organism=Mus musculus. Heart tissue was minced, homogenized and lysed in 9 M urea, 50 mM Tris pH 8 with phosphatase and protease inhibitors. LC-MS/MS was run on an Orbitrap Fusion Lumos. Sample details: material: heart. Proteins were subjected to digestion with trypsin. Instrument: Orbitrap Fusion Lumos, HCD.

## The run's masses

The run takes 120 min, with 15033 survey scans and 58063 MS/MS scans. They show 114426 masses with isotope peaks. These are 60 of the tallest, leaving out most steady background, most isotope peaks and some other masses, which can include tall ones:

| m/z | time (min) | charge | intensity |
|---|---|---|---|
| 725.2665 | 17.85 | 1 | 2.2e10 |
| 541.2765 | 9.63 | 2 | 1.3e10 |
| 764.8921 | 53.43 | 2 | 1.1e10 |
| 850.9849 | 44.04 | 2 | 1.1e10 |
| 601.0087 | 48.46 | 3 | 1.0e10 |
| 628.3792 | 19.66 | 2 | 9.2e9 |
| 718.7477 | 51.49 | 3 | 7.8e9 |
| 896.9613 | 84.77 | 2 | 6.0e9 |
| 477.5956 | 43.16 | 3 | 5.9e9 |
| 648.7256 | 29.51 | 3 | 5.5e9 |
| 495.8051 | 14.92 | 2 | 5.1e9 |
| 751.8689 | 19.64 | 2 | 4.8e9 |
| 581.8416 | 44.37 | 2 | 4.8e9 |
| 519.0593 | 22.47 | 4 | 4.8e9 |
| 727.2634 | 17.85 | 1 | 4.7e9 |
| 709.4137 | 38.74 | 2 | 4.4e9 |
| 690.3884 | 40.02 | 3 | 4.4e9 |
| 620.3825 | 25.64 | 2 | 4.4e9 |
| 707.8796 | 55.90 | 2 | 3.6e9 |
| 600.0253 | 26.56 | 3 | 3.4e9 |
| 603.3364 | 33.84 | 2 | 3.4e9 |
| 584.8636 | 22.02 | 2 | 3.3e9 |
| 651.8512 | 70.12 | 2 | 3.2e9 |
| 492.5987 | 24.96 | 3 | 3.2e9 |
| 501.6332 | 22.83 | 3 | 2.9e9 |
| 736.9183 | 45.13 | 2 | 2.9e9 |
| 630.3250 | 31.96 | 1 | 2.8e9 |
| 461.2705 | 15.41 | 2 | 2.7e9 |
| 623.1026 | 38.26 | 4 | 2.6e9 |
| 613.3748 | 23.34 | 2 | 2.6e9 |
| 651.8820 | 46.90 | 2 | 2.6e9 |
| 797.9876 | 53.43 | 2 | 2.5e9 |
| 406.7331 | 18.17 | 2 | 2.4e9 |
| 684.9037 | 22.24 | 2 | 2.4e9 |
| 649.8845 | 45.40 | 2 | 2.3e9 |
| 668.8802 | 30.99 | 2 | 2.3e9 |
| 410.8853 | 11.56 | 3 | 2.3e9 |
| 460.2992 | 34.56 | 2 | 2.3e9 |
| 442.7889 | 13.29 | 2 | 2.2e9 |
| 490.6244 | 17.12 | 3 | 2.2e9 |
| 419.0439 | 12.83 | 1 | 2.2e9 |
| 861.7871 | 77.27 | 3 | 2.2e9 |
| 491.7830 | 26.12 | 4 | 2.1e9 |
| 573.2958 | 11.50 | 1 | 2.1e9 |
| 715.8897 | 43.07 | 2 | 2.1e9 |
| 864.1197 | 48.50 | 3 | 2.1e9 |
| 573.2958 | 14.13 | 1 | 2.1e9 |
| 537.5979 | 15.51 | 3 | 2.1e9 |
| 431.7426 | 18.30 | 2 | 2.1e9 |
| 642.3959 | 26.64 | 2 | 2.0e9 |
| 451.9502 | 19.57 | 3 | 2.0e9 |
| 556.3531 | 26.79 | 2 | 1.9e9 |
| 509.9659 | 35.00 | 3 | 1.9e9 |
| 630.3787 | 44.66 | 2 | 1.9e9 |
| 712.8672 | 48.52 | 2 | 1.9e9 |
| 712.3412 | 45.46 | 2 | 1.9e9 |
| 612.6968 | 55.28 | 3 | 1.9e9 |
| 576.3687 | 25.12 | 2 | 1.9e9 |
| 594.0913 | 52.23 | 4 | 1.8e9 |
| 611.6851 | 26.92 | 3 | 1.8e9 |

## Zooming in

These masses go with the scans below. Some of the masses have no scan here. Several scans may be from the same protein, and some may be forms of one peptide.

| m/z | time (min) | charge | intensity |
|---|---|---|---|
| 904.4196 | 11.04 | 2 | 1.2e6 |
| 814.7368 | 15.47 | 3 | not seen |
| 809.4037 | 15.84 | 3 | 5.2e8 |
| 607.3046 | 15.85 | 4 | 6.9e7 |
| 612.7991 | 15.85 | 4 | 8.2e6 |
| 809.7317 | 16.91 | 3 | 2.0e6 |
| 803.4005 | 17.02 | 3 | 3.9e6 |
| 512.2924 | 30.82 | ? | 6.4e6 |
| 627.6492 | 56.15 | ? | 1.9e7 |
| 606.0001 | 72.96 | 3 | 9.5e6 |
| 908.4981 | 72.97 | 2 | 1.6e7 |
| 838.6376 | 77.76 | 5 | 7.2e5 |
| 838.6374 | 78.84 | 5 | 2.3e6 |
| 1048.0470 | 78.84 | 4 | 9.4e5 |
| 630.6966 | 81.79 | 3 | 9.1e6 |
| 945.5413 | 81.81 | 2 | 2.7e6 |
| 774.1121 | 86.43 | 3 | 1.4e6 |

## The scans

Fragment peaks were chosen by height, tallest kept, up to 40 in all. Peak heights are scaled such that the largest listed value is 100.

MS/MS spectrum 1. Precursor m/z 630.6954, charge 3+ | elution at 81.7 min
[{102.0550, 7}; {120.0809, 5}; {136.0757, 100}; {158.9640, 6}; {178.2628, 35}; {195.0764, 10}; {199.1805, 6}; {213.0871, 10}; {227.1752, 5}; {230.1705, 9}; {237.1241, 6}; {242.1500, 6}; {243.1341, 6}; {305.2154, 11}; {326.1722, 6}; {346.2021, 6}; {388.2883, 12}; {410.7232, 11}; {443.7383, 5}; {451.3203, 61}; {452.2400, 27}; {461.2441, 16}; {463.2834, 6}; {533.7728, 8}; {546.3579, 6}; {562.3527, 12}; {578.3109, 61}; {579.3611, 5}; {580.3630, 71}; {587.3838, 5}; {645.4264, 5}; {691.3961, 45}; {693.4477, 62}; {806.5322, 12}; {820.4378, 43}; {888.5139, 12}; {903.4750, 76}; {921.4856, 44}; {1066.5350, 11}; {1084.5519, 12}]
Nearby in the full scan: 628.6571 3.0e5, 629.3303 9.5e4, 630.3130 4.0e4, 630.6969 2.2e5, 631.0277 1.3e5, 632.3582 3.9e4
Best match: [TMTpro]-SADIETYLLEK[TMTpro]
Estimated confidence: very strong, 99%
Fragment matches:
[{102.0550, 7} <Imm-E>; {120.0809, 5} <unknown>; {136.0757, 100} <Imm-Y>; {158.9640, 6} <unknown>; {178.2628, 35} <unknown>; {195.0764, 10} <unknown>; {199.1805, 6} <int. LL-CO>; {213.0871, 10} <unknown>; {227.1752, 5} <int. LL>; {230.1705, 9} <unknown>; {237.1241, 6} <unknown>; {242.1500, 6} <unknown>; {243.1341, 6} <int. IE>; {305.2154, 11} <whole tag>; {326.1722, 6} <unknown>; {346.2021, 6} <unknown>; {388.2883, 12} <unknown>; {410.7232, 11} <unknown>; {443.7383, 5} <unknown>; {451.3203, 61} <y1>; {452.2400, 27} <unknown>; {461.2441, 16} <unknown>; {463.2834, 6} <b2>; {533.7728, 8} <unknown>; {546.3579, 6} <unknown>; {562.3527, 12} <y2-H2O>; {578.3109, 61} <b3>; {579.3611, 5} <unknown>; {580.3630, 71} <y2>; {587.3838, 5} <unknown>; {645.4264, 5} <unknown>; {691.3961, 45} <b4>; {693.4477, 62} <y3>; {806.5322, 12} <y4>; {820.4378, 43} <b5>; {888.5139, 12} <unknown>; {903.4750, 76} <b6-H2O>; {921.4856, 44} <b6>; {1066.5350, 11} <b7-H2O>; {1084.5519, 12} <b7>]

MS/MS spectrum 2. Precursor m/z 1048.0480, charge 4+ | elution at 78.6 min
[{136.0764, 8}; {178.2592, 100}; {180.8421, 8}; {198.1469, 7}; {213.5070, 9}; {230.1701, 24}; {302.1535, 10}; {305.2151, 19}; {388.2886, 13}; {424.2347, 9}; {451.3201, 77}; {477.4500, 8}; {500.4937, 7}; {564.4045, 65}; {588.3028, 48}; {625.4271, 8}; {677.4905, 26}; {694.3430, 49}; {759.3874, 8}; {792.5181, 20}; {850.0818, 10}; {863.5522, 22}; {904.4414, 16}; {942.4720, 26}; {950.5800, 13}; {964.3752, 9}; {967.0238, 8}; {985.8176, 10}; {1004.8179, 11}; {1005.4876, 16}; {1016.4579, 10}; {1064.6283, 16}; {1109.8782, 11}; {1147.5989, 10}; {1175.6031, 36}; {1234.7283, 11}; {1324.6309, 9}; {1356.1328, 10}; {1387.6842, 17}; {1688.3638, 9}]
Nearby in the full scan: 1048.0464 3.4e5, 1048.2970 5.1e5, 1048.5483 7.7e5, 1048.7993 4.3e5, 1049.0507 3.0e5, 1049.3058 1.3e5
Best match: [TMTpro]-QREEQAEPDGTED[Dehydrated]ADK[TMTpro]SAYLMGLNSADLLK[TMTpro]
Estimated confidence: very weak, 10%
Lower-ranked matches: [TMTpro]-QREEQAEPDGTEDAD[Dehydrated]K[TMTpro]SAYLMGLNSADLLK[TMTpro] [very weak, 10%]; [TMTpro]-QREEQAEPDGTEDADK[TMTpro]S[Dehydrated]AYLMGLNSADLLK[TMTpro] [very weak, 5%]; [TMTpro]-QREEQAEPDGTE[Dehydrated]DADK[TMTpro]SAYLMGLNSADLLK[TMTpro] [very weak, 5%]
Too few site-determining ions to place the modification firmly.
Fragment matches (top candidate):
[{136.0764, 8} <Imm-Y>; {178.2592, 100} <unknown>; {180.8421, 8} <unknown>; {198.1469, 7} <unknown>; {213.5070, 9} <unknown>; {230.1701, 24} <unknown>; {302.1535, 10} <int. LMG>; {305.2151, 19} <whole tag>; {388.2886, 13} <unknown>; {424.2347, 9} <b4 2+>; {451.3201, 77} <y1>; {477.4500, 8} <unknown>; {500.4937, 7} <unknown>; {564.4045, 65} <y2>; {588.3028, 48} <b7 2+>; {625.4271, 8} <unknown>; {677.4905, 26} <y3>; {694.3430, 49} <b9 2+>; {759.3874, 8} <unknown>; {792.5181, 20} <y4>; {850.0818, 10} <b18 3+>; {863.5522, 22} <y5>; {904.4414, 16} <b19 3+>; {942.4720, 26} <unknown>; {950.5800, 13} <y6>; {964.3752, 9} <unknown>; {967.0238, 8} <unknown>; {985.8176, 10} <b21 3+>; {1004.8179, 11} <b22 3+>; {1005.4876, 16} <unknown>; {1016.4579, 10} <unknown>; {1064.6283, 16} <y7>; {1109.8782, 11} <unknown>; {1147.5989, 10} <a7>; {1175.6031, 36} <b7>; {1234.7283, 11} <y9>; {1324.6309, 9} <unknown>; {1356.1328, 10} <unknown>; {1387.6842, 17} <b9>; {1688.3638, 9} <unknown>]

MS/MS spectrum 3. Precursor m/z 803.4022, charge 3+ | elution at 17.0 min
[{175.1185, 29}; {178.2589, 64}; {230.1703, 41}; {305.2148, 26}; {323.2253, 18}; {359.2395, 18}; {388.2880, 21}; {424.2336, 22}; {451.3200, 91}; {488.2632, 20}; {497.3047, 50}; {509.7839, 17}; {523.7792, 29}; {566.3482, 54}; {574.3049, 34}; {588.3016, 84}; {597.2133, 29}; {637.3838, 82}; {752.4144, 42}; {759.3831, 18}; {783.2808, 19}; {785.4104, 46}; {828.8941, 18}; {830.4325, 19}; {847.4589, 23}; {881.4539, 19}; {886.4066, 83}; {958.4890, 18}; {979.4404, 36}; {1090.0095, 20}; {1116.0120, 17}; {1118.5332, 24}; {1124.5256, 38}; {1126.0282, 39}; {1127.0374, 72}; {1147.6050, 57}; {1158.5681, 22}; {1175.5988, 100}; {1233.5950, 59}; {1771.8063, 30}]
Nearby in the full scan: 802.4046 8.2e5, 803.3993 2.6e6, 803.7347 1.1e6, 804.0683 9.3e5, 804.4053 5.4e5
Best match: [TMTpro]-QREEQAEPD[Dehydrated]GTEDADK[TMTpro]
Estimated confidence: weak, 55%
Lower-ranked matches: [TMTpro]-QREEQAEPDGT[Dehydrated]EDADK[TMTpro] [very weak, 25%]
Too few site-determining ions to place the modification firmly.
Fragment matches (top candidate):
[{175.1185, 29} <unknown>; {178.2589, 64} <unknown>; {230.1703, 41} <unknown>; {305.2148, 26} <whole tag>; {323.2253, 18} <unknown>; {359.2395, 18} <unknown>; {388.2880, 21} <unknown>; {424.2336, 22} <b4 2+>; {451.3200, 91} <y1>; {488.2632, 20} <b5 2+>; {497.3047, 50} <unknown>; {509.7839, 17} <unknown>; {523.7792, 29} <b6 2+>; {566.3482, 54} <y2>; {574.3049, 34} <unknown>; {588.3016, 84} <b7 2+>; {597.2133, 29} <int. PD[Dehydrated]GTED>; {637.3838, 82} <y3>; {752.4144, 42} <y4>; {759.3831, 18} <unknown>; {783.2808, 19} <unknown>; {785.4104, 46} <unknown>; {828.8941, 18} <b12 2+>; {830.4325, 19} <b4-NH3>; {847.4589, 23} <b4>; {881.4539, 19} <y5>; {886.4066, 83} <b13 2+>; {958.4890, 18} <b5-NH3>; {979.4404, 36} <b15 2+>; {1090.0095, 20} <unknown>; {1116.0120, 17} <unknown>; {1118.5332, 24} <y8-H2O>; {1124.5256, 38} <unknown>; {1126.0282, 39} <unknown>; {1127.0374, 72} <unknown>; {1147.6050, 57} <a7>; {1158.5681, 22} <b7-NH3>; {1175.5988, 100} <b7>; {1233.5950, 59} <y9>; {1771.8063, 30} <b13>]

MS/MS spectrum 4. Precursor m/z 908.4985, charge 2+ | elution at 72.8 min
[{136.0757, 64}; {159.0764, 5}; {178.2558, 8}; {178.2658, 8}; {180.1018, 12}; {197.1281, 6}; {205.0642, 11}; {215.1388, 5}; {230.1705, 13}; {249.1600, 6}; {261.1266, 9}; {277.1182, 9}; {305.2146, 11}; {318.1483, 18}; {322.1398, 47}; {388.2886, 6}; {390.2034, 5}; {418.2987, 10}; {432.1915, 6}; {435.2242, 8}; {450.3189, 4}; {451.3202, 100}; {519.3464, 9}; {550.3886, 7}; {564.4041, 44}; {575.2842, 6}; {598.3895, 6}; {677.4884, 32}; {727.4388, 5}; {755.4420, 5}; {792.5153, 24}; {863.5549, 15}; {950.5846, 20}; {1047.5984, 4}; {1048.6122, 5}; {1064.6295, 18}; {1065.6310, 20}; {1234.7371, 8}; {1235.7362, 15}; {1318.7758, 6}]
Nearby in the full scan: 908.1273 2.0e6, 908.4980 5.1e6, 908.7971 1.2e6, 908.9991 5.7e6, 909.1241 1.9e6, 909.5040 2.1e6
Best match: SAYLM[Oxidation]GLNSADLLK[TMTpro]
Estimated confidence: very strong, 99%
Fragment matches:
[{136.0757, 64} <Imm-Y>; {159.0764, 5} <b2>; {178.2558, 8} <unknown>; {178.2658, 8} <unknown>; {180.1018, 12} <unknown>; {197.1281, 6} <unknown>; {205.0642, 11} <int. M[Oxidation]G>; {215.1388, 5} <unknown>; {230.1705, 13} <unknown>; {249.1600, 6} <unknown>; {261.1266, 9} <int. LM[Oxidation]>; {277.1182, 9} <unknown>; {305.2146, 11} <whole tag>; {318.1483, 18} <int. LM[Oxidation]G>; {322.1398, 47} <b3>; {388.2886, 6} <unknown>; {390.2034, 5} <unknown>; {418.2987, 10} <unknown>; {432.1915, 6} <int. M[Oxidation]GLN>; {435.2242, 8} <b4>; {450.3189, 4} <unknown>; {451.3202, 100} <y1>; {519.3464, 9} <unknown>; {550.3886, 7} <unknown>; {564.4041, 44} <y2>; {575.2842, 6} <b6-CH4SO>; {598.3895, 6} <unknown>; {677.4884, 32} <y3>; {727.4388, 5} <unknown>; {755.4420, 5} <unknown>; {792.5153, 24} <y4>; {863.5549, 15} <y5>; {950.5846, 20} <y6>; {1047.5984, 4} <y7-NH3>; {1048.6122, 5} <unknown>; {1064.6295, 18} <y7>; {1065.6310, 20} <y7 iso1>; {1234.7371, 8} <y9>; {1235.7362, 15} <unknown>; {1318.7758, 6} <unknown>]

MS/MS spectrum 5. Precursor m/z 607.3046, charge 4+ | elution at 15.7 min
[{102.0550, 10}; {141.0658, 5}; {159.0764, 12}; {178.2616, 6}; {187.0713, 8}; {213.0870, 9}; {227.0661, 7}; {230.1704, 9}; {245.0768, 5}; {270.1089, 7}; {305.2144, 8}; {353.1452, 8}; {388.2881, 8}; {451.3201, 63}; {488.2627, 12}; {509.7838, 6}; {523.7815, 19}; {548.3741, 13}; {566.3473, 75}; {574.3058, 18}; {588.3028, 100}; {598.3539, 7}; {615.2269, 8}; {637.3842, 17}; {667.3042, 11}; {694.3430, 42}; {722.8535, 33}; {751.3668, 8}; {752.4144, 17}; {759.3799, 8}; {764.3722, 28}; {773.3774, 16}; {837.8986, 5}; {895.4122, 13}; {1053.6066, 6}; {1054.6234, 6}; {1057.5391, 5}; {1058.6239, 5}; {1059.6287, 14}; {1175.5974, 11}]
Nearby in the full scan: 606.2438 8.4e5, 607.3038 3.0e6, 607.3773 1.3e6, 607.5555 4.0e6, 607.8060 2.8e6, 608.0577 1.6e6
Best match: [TMTpro]-QREEQAEPDGTEDADK[TMTpro]
Estimated confidence: very strong, 99%
Fragment matches:
[{102.0550, 10} <Imm-E>; {141.0658, 5} <int. GT-H2O>; {159.0764, 12} <int. GT>; {178.2616, 6} <unknown>; {187.0713, 8} <int. DA>; {213.0870, 9} <int. PD>; {227.0661, 7} <int. ED-H2O>; {230.1704, 9} <unknown>; {245.0768, 5} <int. ED>; {270.1089, 7} <int. PDG>; {305.2144, 8} <whole tag>; {353.1452, 8} <unknown>; {388.2881, 8} <unknown>; {451.3201, 63} <y1>; {488.2627, 12} <b5 2+>; {509.7838, 6} <unknown>; {523.7815, 19} <b6 2+>; {548.3741, 13} <unknown>; {566.3473, 75} <y2>; {574.3058, 18} <unknown>; {588.3028, 100} <b7 2+>; {598.3539, 7} <unknown>; {615.2269, 8} <int. PDGTED>; {637.3842, 17} <y3>; {667.3042, 11} <unknown>; {694.3430, 42} <b9 2+>; {722.8535, 33} <b10 2+>; {751.3668, 8} <unknown>; {752.4144, 17} <y4>; {759.3799, 8} <unknown>; {764.3722, 28} <b11-H2O 2+>; {773.3774, 16} <b11 2+>; {837.8986, 5} <b12 2+>; {895.4122, 13} <b13 2+>; {1053.6066, 6} <unknown>; {1054.6234, 6} <unknown>; {1057.5391, 5} <unknown>; {1058.6239, 5} <unknown>; {1059.6287, 14} <unknown>; {1175.5974, 11} <b7>]

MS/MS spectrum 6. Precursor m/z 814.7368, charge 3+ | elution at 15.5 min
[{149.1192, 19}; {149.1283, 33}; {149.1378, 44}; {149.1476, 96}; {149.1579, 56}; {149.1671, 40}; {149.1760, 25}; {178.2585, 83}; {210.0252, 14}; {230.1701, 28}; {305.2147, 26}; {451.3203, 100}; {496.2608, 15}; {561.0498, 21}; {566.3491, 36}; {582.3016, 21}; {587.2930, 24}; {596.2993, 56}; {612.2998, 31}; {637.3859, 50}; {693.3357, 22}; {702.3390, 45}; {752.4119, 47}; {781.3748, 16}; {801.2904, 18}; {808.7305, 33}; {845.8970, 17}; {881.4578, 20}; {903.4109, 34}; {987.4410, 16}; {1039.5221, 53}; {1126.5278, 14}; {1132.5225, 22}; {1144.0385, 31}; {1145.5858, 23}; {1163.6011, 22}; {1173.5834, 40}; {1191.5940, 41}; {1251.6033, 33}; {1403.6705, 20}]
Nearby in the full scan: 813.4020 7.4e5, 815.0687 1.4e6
Best match: unassigned

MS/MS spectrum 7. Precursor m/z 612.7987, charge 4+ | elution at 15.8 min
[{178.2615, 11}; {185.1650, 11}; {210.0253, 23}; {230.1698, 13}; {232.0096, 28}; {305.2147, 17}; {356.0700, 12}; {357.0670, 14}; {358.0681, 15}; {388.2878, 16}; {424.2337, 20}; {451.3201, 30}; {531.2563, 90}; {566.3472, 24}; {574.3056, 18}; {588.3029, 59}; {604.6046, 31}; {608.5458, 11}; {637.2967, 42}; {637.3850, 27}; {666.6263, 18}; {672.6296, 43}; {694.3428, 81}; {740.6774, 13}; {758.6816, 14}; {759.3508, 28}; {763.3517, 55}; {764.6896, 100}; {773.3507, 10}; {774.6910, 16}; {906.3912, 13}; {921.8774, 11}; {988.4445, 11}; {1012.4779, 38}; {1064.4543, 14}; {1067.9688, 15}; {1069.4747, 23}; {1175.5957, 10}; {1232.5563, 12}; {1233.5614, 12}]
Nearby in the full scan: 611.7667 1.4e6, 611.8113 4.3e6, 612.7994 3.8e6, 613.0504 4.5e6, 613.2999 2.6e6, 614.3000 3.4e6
Best match: [TMTpro]-QREEQAEPDGTEDADK[TMTpro] with a sodium ion in place of a proton (+21.982 Da) (unlocalised)
Estimated confidence: weak, 40%
Fragment matches:
[{178.2615, 11} <unknown>; {185.1650, 11} <unknown>; {210.0253, 23} <unknown>; {230.1698, 13} <unknown>; {232.0096, 28} <unknown>; {305.2147, 17} <whole tag>; {356.0700, 12} <unknown>; {357.0670, 14} <unknown>; {358.0681, 15} <unknown>; {388.2878, 16} <unknown>; {424.2337, 20} <b4 2+>; {451.3201, 30} <y1>; {531.2563, 90} <y7 2+>; {566.3472, 24} <y2>; {574.3056, 18} <unknown>; {588.3029, 59} <b7 2+>; {604.6046, 31} <unknown>; {608.5458, 11} <prec-NH3 4+>; {637.2967, 42} <y9 2+>; {637.3850, 27} <y3>; {666.6263, 18} <unknown>; {672.6296, 43} <unknown>; {694.3428, 81} <b9 2+>; {740.6774, 13} <unknown>; {758.6816, 14} <unknown>; {759.3508, 28} <unknown>; {763.3517, 55} <unknown>; {764.6896, 100} <unknown>; {773.3507, 10} <unknown>; {774.6910, 16} <unknown>; {906.3912, 13} <unknown>; {921.8774, 11} <unknown>; {988.4445, 11} <unknown>; {1012.4779, 38} <unknown>; {1064.4543, 14} <unknown>; {1067.9688, 15} <unknown>; {1069.4747, 23} <unknown>; {1175.5957, 10} <b7>; {1232.5563, 12} <unknown>; {1233.5614, 12} <unknown>]

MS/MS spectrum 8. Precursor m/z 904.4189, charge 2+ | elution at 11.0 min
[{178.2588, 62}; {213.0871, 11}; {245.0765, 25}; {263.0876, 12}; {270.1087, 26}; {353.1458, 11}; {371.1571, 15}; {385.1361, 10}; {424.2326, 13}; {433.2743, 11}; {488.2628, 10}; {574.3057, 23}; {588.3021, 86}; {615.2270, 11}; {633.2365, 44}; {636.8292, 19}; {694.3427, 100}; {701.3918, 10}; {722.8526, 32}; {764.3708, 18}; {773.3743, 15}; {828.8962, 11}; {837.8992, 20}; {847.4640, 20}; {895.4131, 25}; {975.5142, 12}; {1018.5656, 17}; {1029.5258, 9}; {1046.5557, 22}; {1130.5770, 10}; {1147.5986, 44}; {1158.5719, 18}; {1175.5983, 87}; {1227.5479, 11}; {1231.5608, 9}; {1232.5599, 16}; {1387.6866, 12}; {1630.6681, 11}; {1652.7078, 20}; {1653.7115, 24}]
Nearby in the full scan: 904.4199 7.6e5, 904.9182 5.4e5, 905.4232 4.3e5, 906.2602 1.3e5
Against scan 5, this peptide measures about 618.37 Da lighter. The peaks in common include that scan's b7, b7 2+, b9 2+, b10 2+, b11 2+ and b12 2+.
Best match: [TMTpro]-QREEQAEPDGTED
Estimated confidence: very strong, 99%
Fragment matches:
[{178.2588, 62} <unknown>; {213.0871, 11} <int. PD>; {245.0765, 25} <y2-H2O>; {263.0876, 12} <y2>; {270.1087, 26} <int. PDG>; {353.1458, 11} <unknown>; {371.1571, 15} <int. PDGT>; {385.1361, 10} <unknown>; {424.2326, 13} <unknown>; {433.2743, 11} <b1>; {488.2628, 10} <unknown>; {574.3057, 23} <unknown>; {588.3021, 86} <b7 2+>; {615.2270, 11} <y6-H2O>; {633.2365, 44} <y6>; {636.8292, 19} <b8 2+>; {694.3427, 100} <b9 2+>; {701.3918, 10} <b3-NH3>; {722.8526, 32} <b10 2+>; {764.3708, 18} <b11-H2O 2+>; {773.3743, 15} <b11 2+>; {828.8962, 11} <b12-H2O 2+>; {837.8992, 20} <b12 2+>; {847.4640, 20} <b4>; {895.4131, 25} <prec-H2O 2+>; {975.5142, 12} <b5>; {1018.5656, 17} <a6>; {1029.5258, 9} <b6-NH3>; {1046.5557, 22} <b6>; {1130.5770, 10} <unknown>; {1147.5986, 44} <a7>; {1158.5719, 18} <b7-NH3>; {1175.5983, 87} <b7>; {1227.5479, 11} <unknown>; {1231.5608, 9} <unknown>; {1232.5599, 16} <unknown>; {1387.6866, 12} <b9>; {1630.6681, 11} <unknown>; {1652.7078, 20} <unknown>; {1653.7115, 24} <unknown>]

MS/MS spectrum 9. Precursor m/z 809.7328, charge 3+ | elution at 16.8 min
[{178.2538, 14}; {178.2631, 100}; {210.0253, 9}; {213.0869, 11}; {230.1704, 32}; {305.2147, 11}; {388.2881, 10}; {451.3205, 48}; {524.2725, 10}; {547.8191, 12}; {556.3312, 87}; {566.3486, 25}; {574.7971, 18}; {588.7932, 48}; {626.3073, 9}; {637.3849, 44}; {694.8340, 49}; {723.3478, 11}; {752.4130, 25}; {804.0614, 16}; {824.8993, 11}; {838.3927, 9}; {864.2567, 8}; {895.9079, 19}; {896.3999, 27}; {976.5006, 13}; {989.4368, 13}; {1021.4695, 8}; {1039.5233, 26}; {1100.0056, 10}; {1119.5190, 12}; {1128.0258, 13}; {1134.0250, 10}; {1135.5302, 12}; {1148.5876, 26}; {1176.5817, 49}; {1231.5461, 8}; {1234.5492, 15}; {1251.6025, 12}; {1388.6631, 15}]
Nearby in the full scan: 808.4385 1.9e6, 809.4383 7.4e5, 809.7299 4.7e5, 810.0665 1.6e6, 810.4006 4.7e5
Relative to scan 5, this peptide measures about 0.99 Da heavier. Recurring here: that scan's y1, y2, y3 and y4. Moved by the same mass, divided by the ion's charge: scan 5's b6 2+ to 524.2725, b7 to 1176.5817, b7 2+ to 588.7932, b9 2+ to 694.8340, b10 2+ to 723.3478.
Best match: [TMTpro]-Q[Deamidated]REEQAEPDGTEDADK[TMTpro]
Estimated confidence: weak, 60%
Lower-ranked matches: [TMTpro]-QREEQ[Deamidated]AEPDGTEDADK[TMTpro] [very weak, 35%]
Too few site-determining ions to place the modification firmly.
Fragment matches (top candidate):
[{178.2538, 14} <unknown>; {178.2631, 100} <unknown>; {210.0253, 9} <unknown>; {213.0869, 11} <int. PD>; {230.1704, 32} <unknown>; {305.2147, 11} <whole tag>; {388.2881, 10} <unknown>; {451.3205, 48} <y1>; {524.2725, 10} <b6 2+>; {547.8191, 12} <unknown>; {556.3312, 87} <unknown>; {566.3486, 25} <y2>; {574.7971, 18} <unknown>; {588.7932, 48} <b7 2+>; {626.3073, 9} <y9 2+>; {637.3849, 44} <y3>; {694.8340, 49} <b9 2+>; {723.3478, 11} <b10 2+>; {752.4130, 25} <y4>; {804.0614, 16} <prec-NH3 3+>; {824.8993, 11} <unknown>; {838.3927, 9} <b12 2+>; {864.2567, 8} <unknown>; {895.9079, 19} <b13 2+>; {896.3999, 27} <unknown>; {976.5006, 13} <b5>; {989.4368, 13} <unknown>; {1021.4695, 8} <unknown>; {1039.5233, 26} <y7>; {1100.0056, 10} <unknown>; {1119.5190, 12} <unknown>; {1128.0258, 13} <unknown>; {1134.0250, 10} <unknown>; {1135.5302, 12} <unknown>; {1148.5876, 26} <a7>; {1176.5817, 49} <b7>; {1231.5461, 8} <unknown>; {1234.5492, 15} <unknown>; {1251.6025, 12} <y9>; {1388.6631, 15} <b9>]

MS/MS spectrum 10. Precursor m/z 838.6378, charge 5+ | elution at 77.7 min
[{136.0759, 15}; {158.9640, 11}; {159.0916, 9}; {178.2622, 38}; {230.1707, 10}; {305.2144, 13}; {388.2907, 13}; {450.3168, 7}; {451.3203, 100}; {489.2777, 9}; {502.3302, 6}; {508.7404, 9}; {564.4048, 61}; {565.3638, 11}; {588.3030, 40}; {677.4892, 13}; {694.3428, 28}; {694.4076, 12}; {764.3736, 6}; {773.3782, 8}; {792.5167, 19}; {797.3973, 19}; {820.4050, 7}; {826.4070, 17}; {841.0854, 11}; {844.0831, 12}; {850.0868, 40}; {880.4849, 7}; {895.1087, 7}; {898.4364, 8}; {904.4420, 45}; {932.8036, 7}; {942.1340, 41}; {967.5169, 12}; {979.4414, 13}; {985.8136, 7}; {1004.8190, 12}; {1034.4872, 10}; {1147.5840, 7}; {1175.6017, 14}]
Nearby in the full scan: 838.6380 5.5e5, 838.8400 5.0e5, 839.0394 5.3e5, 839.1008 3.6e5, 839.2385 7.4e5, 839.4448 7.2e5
Best match: [TMTpro]-QREEQAEPDGTED[Dehydrated]ADK[TMTpro]SAYLMGLNSADLLK[TMTpro]
Estimated confidence: very weak, 30%
Lower-ranked matches: [TMTpro]-QREEQAEPDGTEDAD[Dehydrated]K[TMTpro]SAYLMGLNSADLLK[TMTpro] [very weak, 30%]; [TMTpro]-QREEQAEPDGTE[Dehydrated]DADK[TMTpro]SAYLMGLNSADLLK[TMTpro] [very weak, 15%]; [TMTpro]-QREEQAEPDGT[Dehydrated]EDADK[TMTpro]SAYLMGLNSADLLK[TMTpro] [very weak, 10%]
Too few site-determining ions to place the modification firmly.
Fragment matches (top candidate):
[{136.0759, 15} <Imm-Y>; {158.9640, 11} <unknown>; {159.0916, 9} <unknown>; {178.2622, 38} <unknown>; {230.1707, 10} <unknown>; {305.2144, 13} <whole tag>; {388.2907, 13} <unknown>; {450.3168, 7} <unknown>; {451.3203, 100} <y1>; {489.2777, 9} <unknown>; {502.3302, 6} <unknown>; {508.7404, 9} <unknown>; {564.4048, 61} <y2>; {565.3638, 11} <unknown>; {588.3030, 40} <b7 2+>; {677.4892, 13} <y3>; {694.3428, 28} <b9 2+>; {694.4076, 12} <unknown>; {764.3736, 6} <b11-H2O 2+>; {773.3782, 8} <b11 2+>; {792.5167, 19} <y4>; {797.3973, 19} <b16 3+>; {820.4050, 7} <unknown>; {826.4070, 17} <b17 3+>; {841.0854, 11} <unknown>; {844.0831, 12} <unknown>; {850.0868, 40} <b18 3+>; {880.4849, 7} <unknown>; {895.1087, 7} <unknown>; {898.4364, 8} <unknown>; {904.4420, 45} <b19 3+>; {932.8036, 7} <unknown>; {942.1340, 41} <b20 3+>; {967.5169, 12} <unknown>; {979.4414, 13} <b15 2+>; {985.8136, 7} <b21 3+>; {1004.8190, 12} <b22 3+>; {1034.4872, 10} <unknown>; {1147.5840, 7} <unknown>; {1175.6017, 14} <b7>]

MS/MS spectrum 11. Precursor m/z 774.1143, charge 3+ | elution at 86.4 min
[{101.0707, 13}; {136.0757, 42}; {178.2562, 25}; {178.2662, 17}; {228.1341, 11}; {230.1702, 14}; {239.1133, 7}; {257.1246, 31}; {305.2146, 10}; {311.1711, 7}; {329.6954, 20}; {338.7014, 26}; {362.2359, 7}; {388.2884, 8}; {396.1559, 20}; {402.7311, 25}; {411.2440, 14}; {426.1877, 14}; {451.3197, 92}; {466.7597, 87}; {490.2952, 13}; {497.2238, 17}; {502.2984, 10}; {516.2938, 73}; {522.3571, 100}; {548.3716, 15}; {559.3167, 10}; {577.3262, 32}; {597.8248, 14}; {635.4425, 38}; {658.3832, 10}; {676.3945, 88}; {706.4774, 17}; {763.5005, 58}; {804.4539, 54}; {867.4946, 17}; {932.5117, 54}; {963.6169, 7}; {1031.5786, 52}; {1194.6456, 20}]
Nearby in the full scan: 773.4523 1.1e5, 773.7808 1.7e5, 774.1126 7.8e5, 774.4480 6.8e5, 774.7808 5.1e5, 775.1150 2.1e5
Best match: [TMTpro]-GQSVQQVYYSIGALAK[TMTpro]
Estimated confidence: very strong, 99%
Fragment matches:
[{101.0707, 13} <Imm-Q>; {136.0757, 42} <Imm-Y>; {178.2562, 25} <unknown>; {178.2662, 17} <unknown>; {228.1341, 11} <int. VQ>; {230.1702, 14} <unknown>; {239.1133, 7} <unknown>; {257.1246, 31} <int. QQ>; {305.2146, 10} <whole tag>; {311.1711, 7} <unknown>; {329.6954, 20} <unknown>; {338.7014, 26} <unknown>; {362.2359, 7} <b1>; {388.2884, 8} <unknown>; {396.1559, 20} <unknown>; {402.7311, 25} <unknown>; {411.2440, 14} <unknown>; {426.1877, 14} <unknown>; {451.3197, 92} <y1>; {466.7597, 87} <unknown>; {490.2952, 13} <b2>; {497.2238, 17} <unknown>; {502.2984, 10} <unknown>; {516.2938, 73} <unknown>; {522.3571, 100} <y2>; {548.3716, 15} <unknown>; {559.3167, 10} <b3-H2O>; {577.3262, 32} <b3>; {597.8248, 14} <unknown>; {635.4425, 38} <y3>; {658.3832, 10} <b4-H2O>; {676.3945, 88} <b4>; {706.4774, 17} <y4>; {763.5005, 58} <y5>; {804.4539, 54} <b5>; {867.4946, 17} <unknown>; {932.5117, 54} <b6>; {963.6169, 7} <y7>; {1031.5786, 52} <b7>; {1194.6456, 20} <b8>]

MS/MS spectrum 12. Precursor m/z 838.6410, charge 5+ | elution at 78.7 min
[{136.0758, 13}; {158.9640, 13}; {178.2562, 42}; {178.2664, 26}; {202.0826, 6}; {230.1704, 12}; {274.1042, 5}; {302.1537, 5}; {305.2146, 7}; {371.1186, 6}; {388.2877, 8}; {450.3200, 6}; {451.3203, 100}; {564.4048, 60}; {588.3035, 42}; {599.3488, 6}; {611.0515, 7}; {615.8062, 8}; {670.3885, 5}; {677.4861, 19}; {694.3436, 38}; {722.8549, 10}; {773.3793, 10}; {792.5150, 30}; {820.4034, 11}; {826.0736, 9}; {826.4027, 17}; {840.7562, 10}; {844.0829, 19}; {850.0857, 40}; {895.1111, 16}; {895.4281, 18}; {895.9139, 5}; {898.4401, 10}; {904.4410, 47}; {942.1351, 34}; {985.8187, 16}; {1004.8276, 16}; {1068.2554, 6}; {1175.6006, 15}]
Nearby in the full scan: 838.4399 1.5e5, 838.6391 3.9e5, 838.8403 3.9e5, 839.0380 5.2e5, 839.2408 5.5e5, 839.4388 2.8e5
Best match: [TMTpro]-QREEQAEPDGTEDAD[Dehydrated]K[TMTpro]SAYLMGLNSADLLK[TMTpro]
Estimated confidence: very weak, 35%
Lower-ranked matches: [TMTpro]-QREEQAEPDGTEDADK[TMTpro]S[Dehydrated]AYLMGLNSADLLK[TMTpro] [very weak, 20%]; [TMTpro]-QREEQAEPDGTEDADK[TMTpro]SAYLMGLNS[Dehydrated]ADLLK[TMTpro] [very weak, 15%]; [TMTpro]-QREEQAEPDGTED[Dehydrated]ADK[TMTpro]SAYLMGLNSADLLK[TMTpro] [very weak, 5%]
Too few site-determining ions to place the modification firmly.
Fragment matches (top candidate):
[{136.0758, 13} <Imm-Y>; {158.9640, 13} <unknown>; {178.2562, 42} <unknown>; {178.2664, 26} <unknown>; {202.0826, 6} <int. NS>; {230.1704, 12} <unknown>; {274.1042, 5} <int. DGT>; {302.1537, 5} <int. LMG>; {305.2146, 7} <whole tag>; {371.1186, 6} <unknown>; {388.2877, 8} <unknown>; {450.3200, 6} <unknown>; {451.3203, 100} <y1>; {564.4048, 60} <y2>; {588.3035, 42} <b7 2+>; {599.3488, 6} <unknown>; {611.0515, 7} <unknown>; {615.8062, 8} <unknown>; {670.3885, 5} <unknown>; {677.4861, 19} <y3>; {694.3436, 38} <b9 2+>; {722.8549, 10} <b10 2+>; {773.3793, 10} <b11 2+>; {792.5150, 30} <y4>; {820.4034, 11} <unknown>; {826.0736, 9} <unknown>; {826.4027, 17} <b17 3+>; {840.7562, 10} <unknown>; {844.0829, 19} <unknown>; {850.0857, 40} <b18 3+>; {895.1111, 16} <unknown>; {895.4281, 18} <unknown>; {895.9139, 5} <unknown>; {898.4401, 10} <unknown>; {904.4410, 47} <b19 3+>; {942.1351, 34} <b20 3+>; {985.8187, 16} <b21 3+>; {1004.8276, 16} <b22 3+>; {1068.2554, 6} <unknown>; {1175.6006, 15} <b7>]

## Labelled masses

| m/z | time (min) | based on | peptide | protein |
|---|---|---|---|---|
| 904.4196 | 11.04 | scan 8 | [TMTpro]-QREEQAEPDGTED | Myh6 |
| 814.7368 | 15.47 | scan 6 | not assigned | - |
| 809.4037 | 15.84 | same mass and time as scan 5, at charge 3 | [TMTpro]-QREEQAEPDGTEDADK[TMTpro] | Myh6 |
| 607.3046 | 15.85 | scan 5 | [TMTpro]-QREEQAEPDGTEDADK[TMTpro] | Myh6 |
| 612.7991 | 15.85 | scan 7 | [TMTpro]-QREEQAEPDGTEDADK[TMTpro] + a sodium ion in place of a proton (+21.982 Da) (site open) (only a guess) | Myh6, if the peptide is right |
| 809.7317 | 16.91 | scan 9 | [TMTpro]-Q[Deamidated]REEQAEPDGTEDADK[TMTpro] (site uncertain) | Myh6 |
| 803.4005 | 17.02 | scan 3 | [TMTpro]-QREEQAEPD[Dehydrated]GTEDADK[TMTpro] (site uncertain) | Myh6 |
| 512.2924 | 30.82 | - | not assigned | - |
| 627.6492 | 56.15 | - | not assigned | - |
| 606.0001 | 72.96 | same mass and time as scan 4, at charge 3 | SAYLM[Oxidation]GLNSADLLK[TMTpro] | Myh6 (or a close relative) |
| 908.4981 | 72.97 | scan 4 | SAYLM[Oxidation]GLNSADLLK[TMTpro] | Myh6 (or a close relative) |
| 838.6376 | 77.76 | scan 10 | [TMTpro]-QREEQAEPDGTED[Dehydrated]ADK[TMTpro]SAYLMGLNSADLLK[TMTpro] (site uncertain) | Myh6 |
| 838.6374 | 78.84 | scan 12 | [TMTpro]-QREEQAEPDGTEDAD[Dehydrated]K[TMTpro]SAYLMGLNSADLLK[TMTpro] (only a guess) | Myh6, if the peptide is right |
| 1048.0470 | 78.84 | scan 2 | [TMTpro]-QREEQAEPDGTED[Dehydrated]ADK[TMTpro]SAYLMGLNSADLLK[TMTpro] (only a guess) | Myh6, if the peptide is right |
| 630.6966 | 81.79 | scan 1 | [TMTpro]-SADIETYLLEK[TMTpro] | Myh6 (or a close relative) |
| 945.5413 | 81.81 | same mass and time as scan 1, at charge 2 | [TMTpro]-SADIETYLLEK[TMTpro] | Myh6 (or a close relative) |
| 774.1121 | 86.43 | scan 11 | [TMTpro]-GQSVQQVYYSIGALAK[TMTpro] | Myh6 |

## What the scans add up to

- Scans 1, 3, 4, 5, 8, 9, 10 and 11: 6 peptides of Myosin-6 (Myh6, Q02566). These scans cover residues 261-271, 369-398 and 415-430 of its 1938 residues. 2 of the peptides could also come from a close relative. Scans 2, 7 and 12 may belong here too.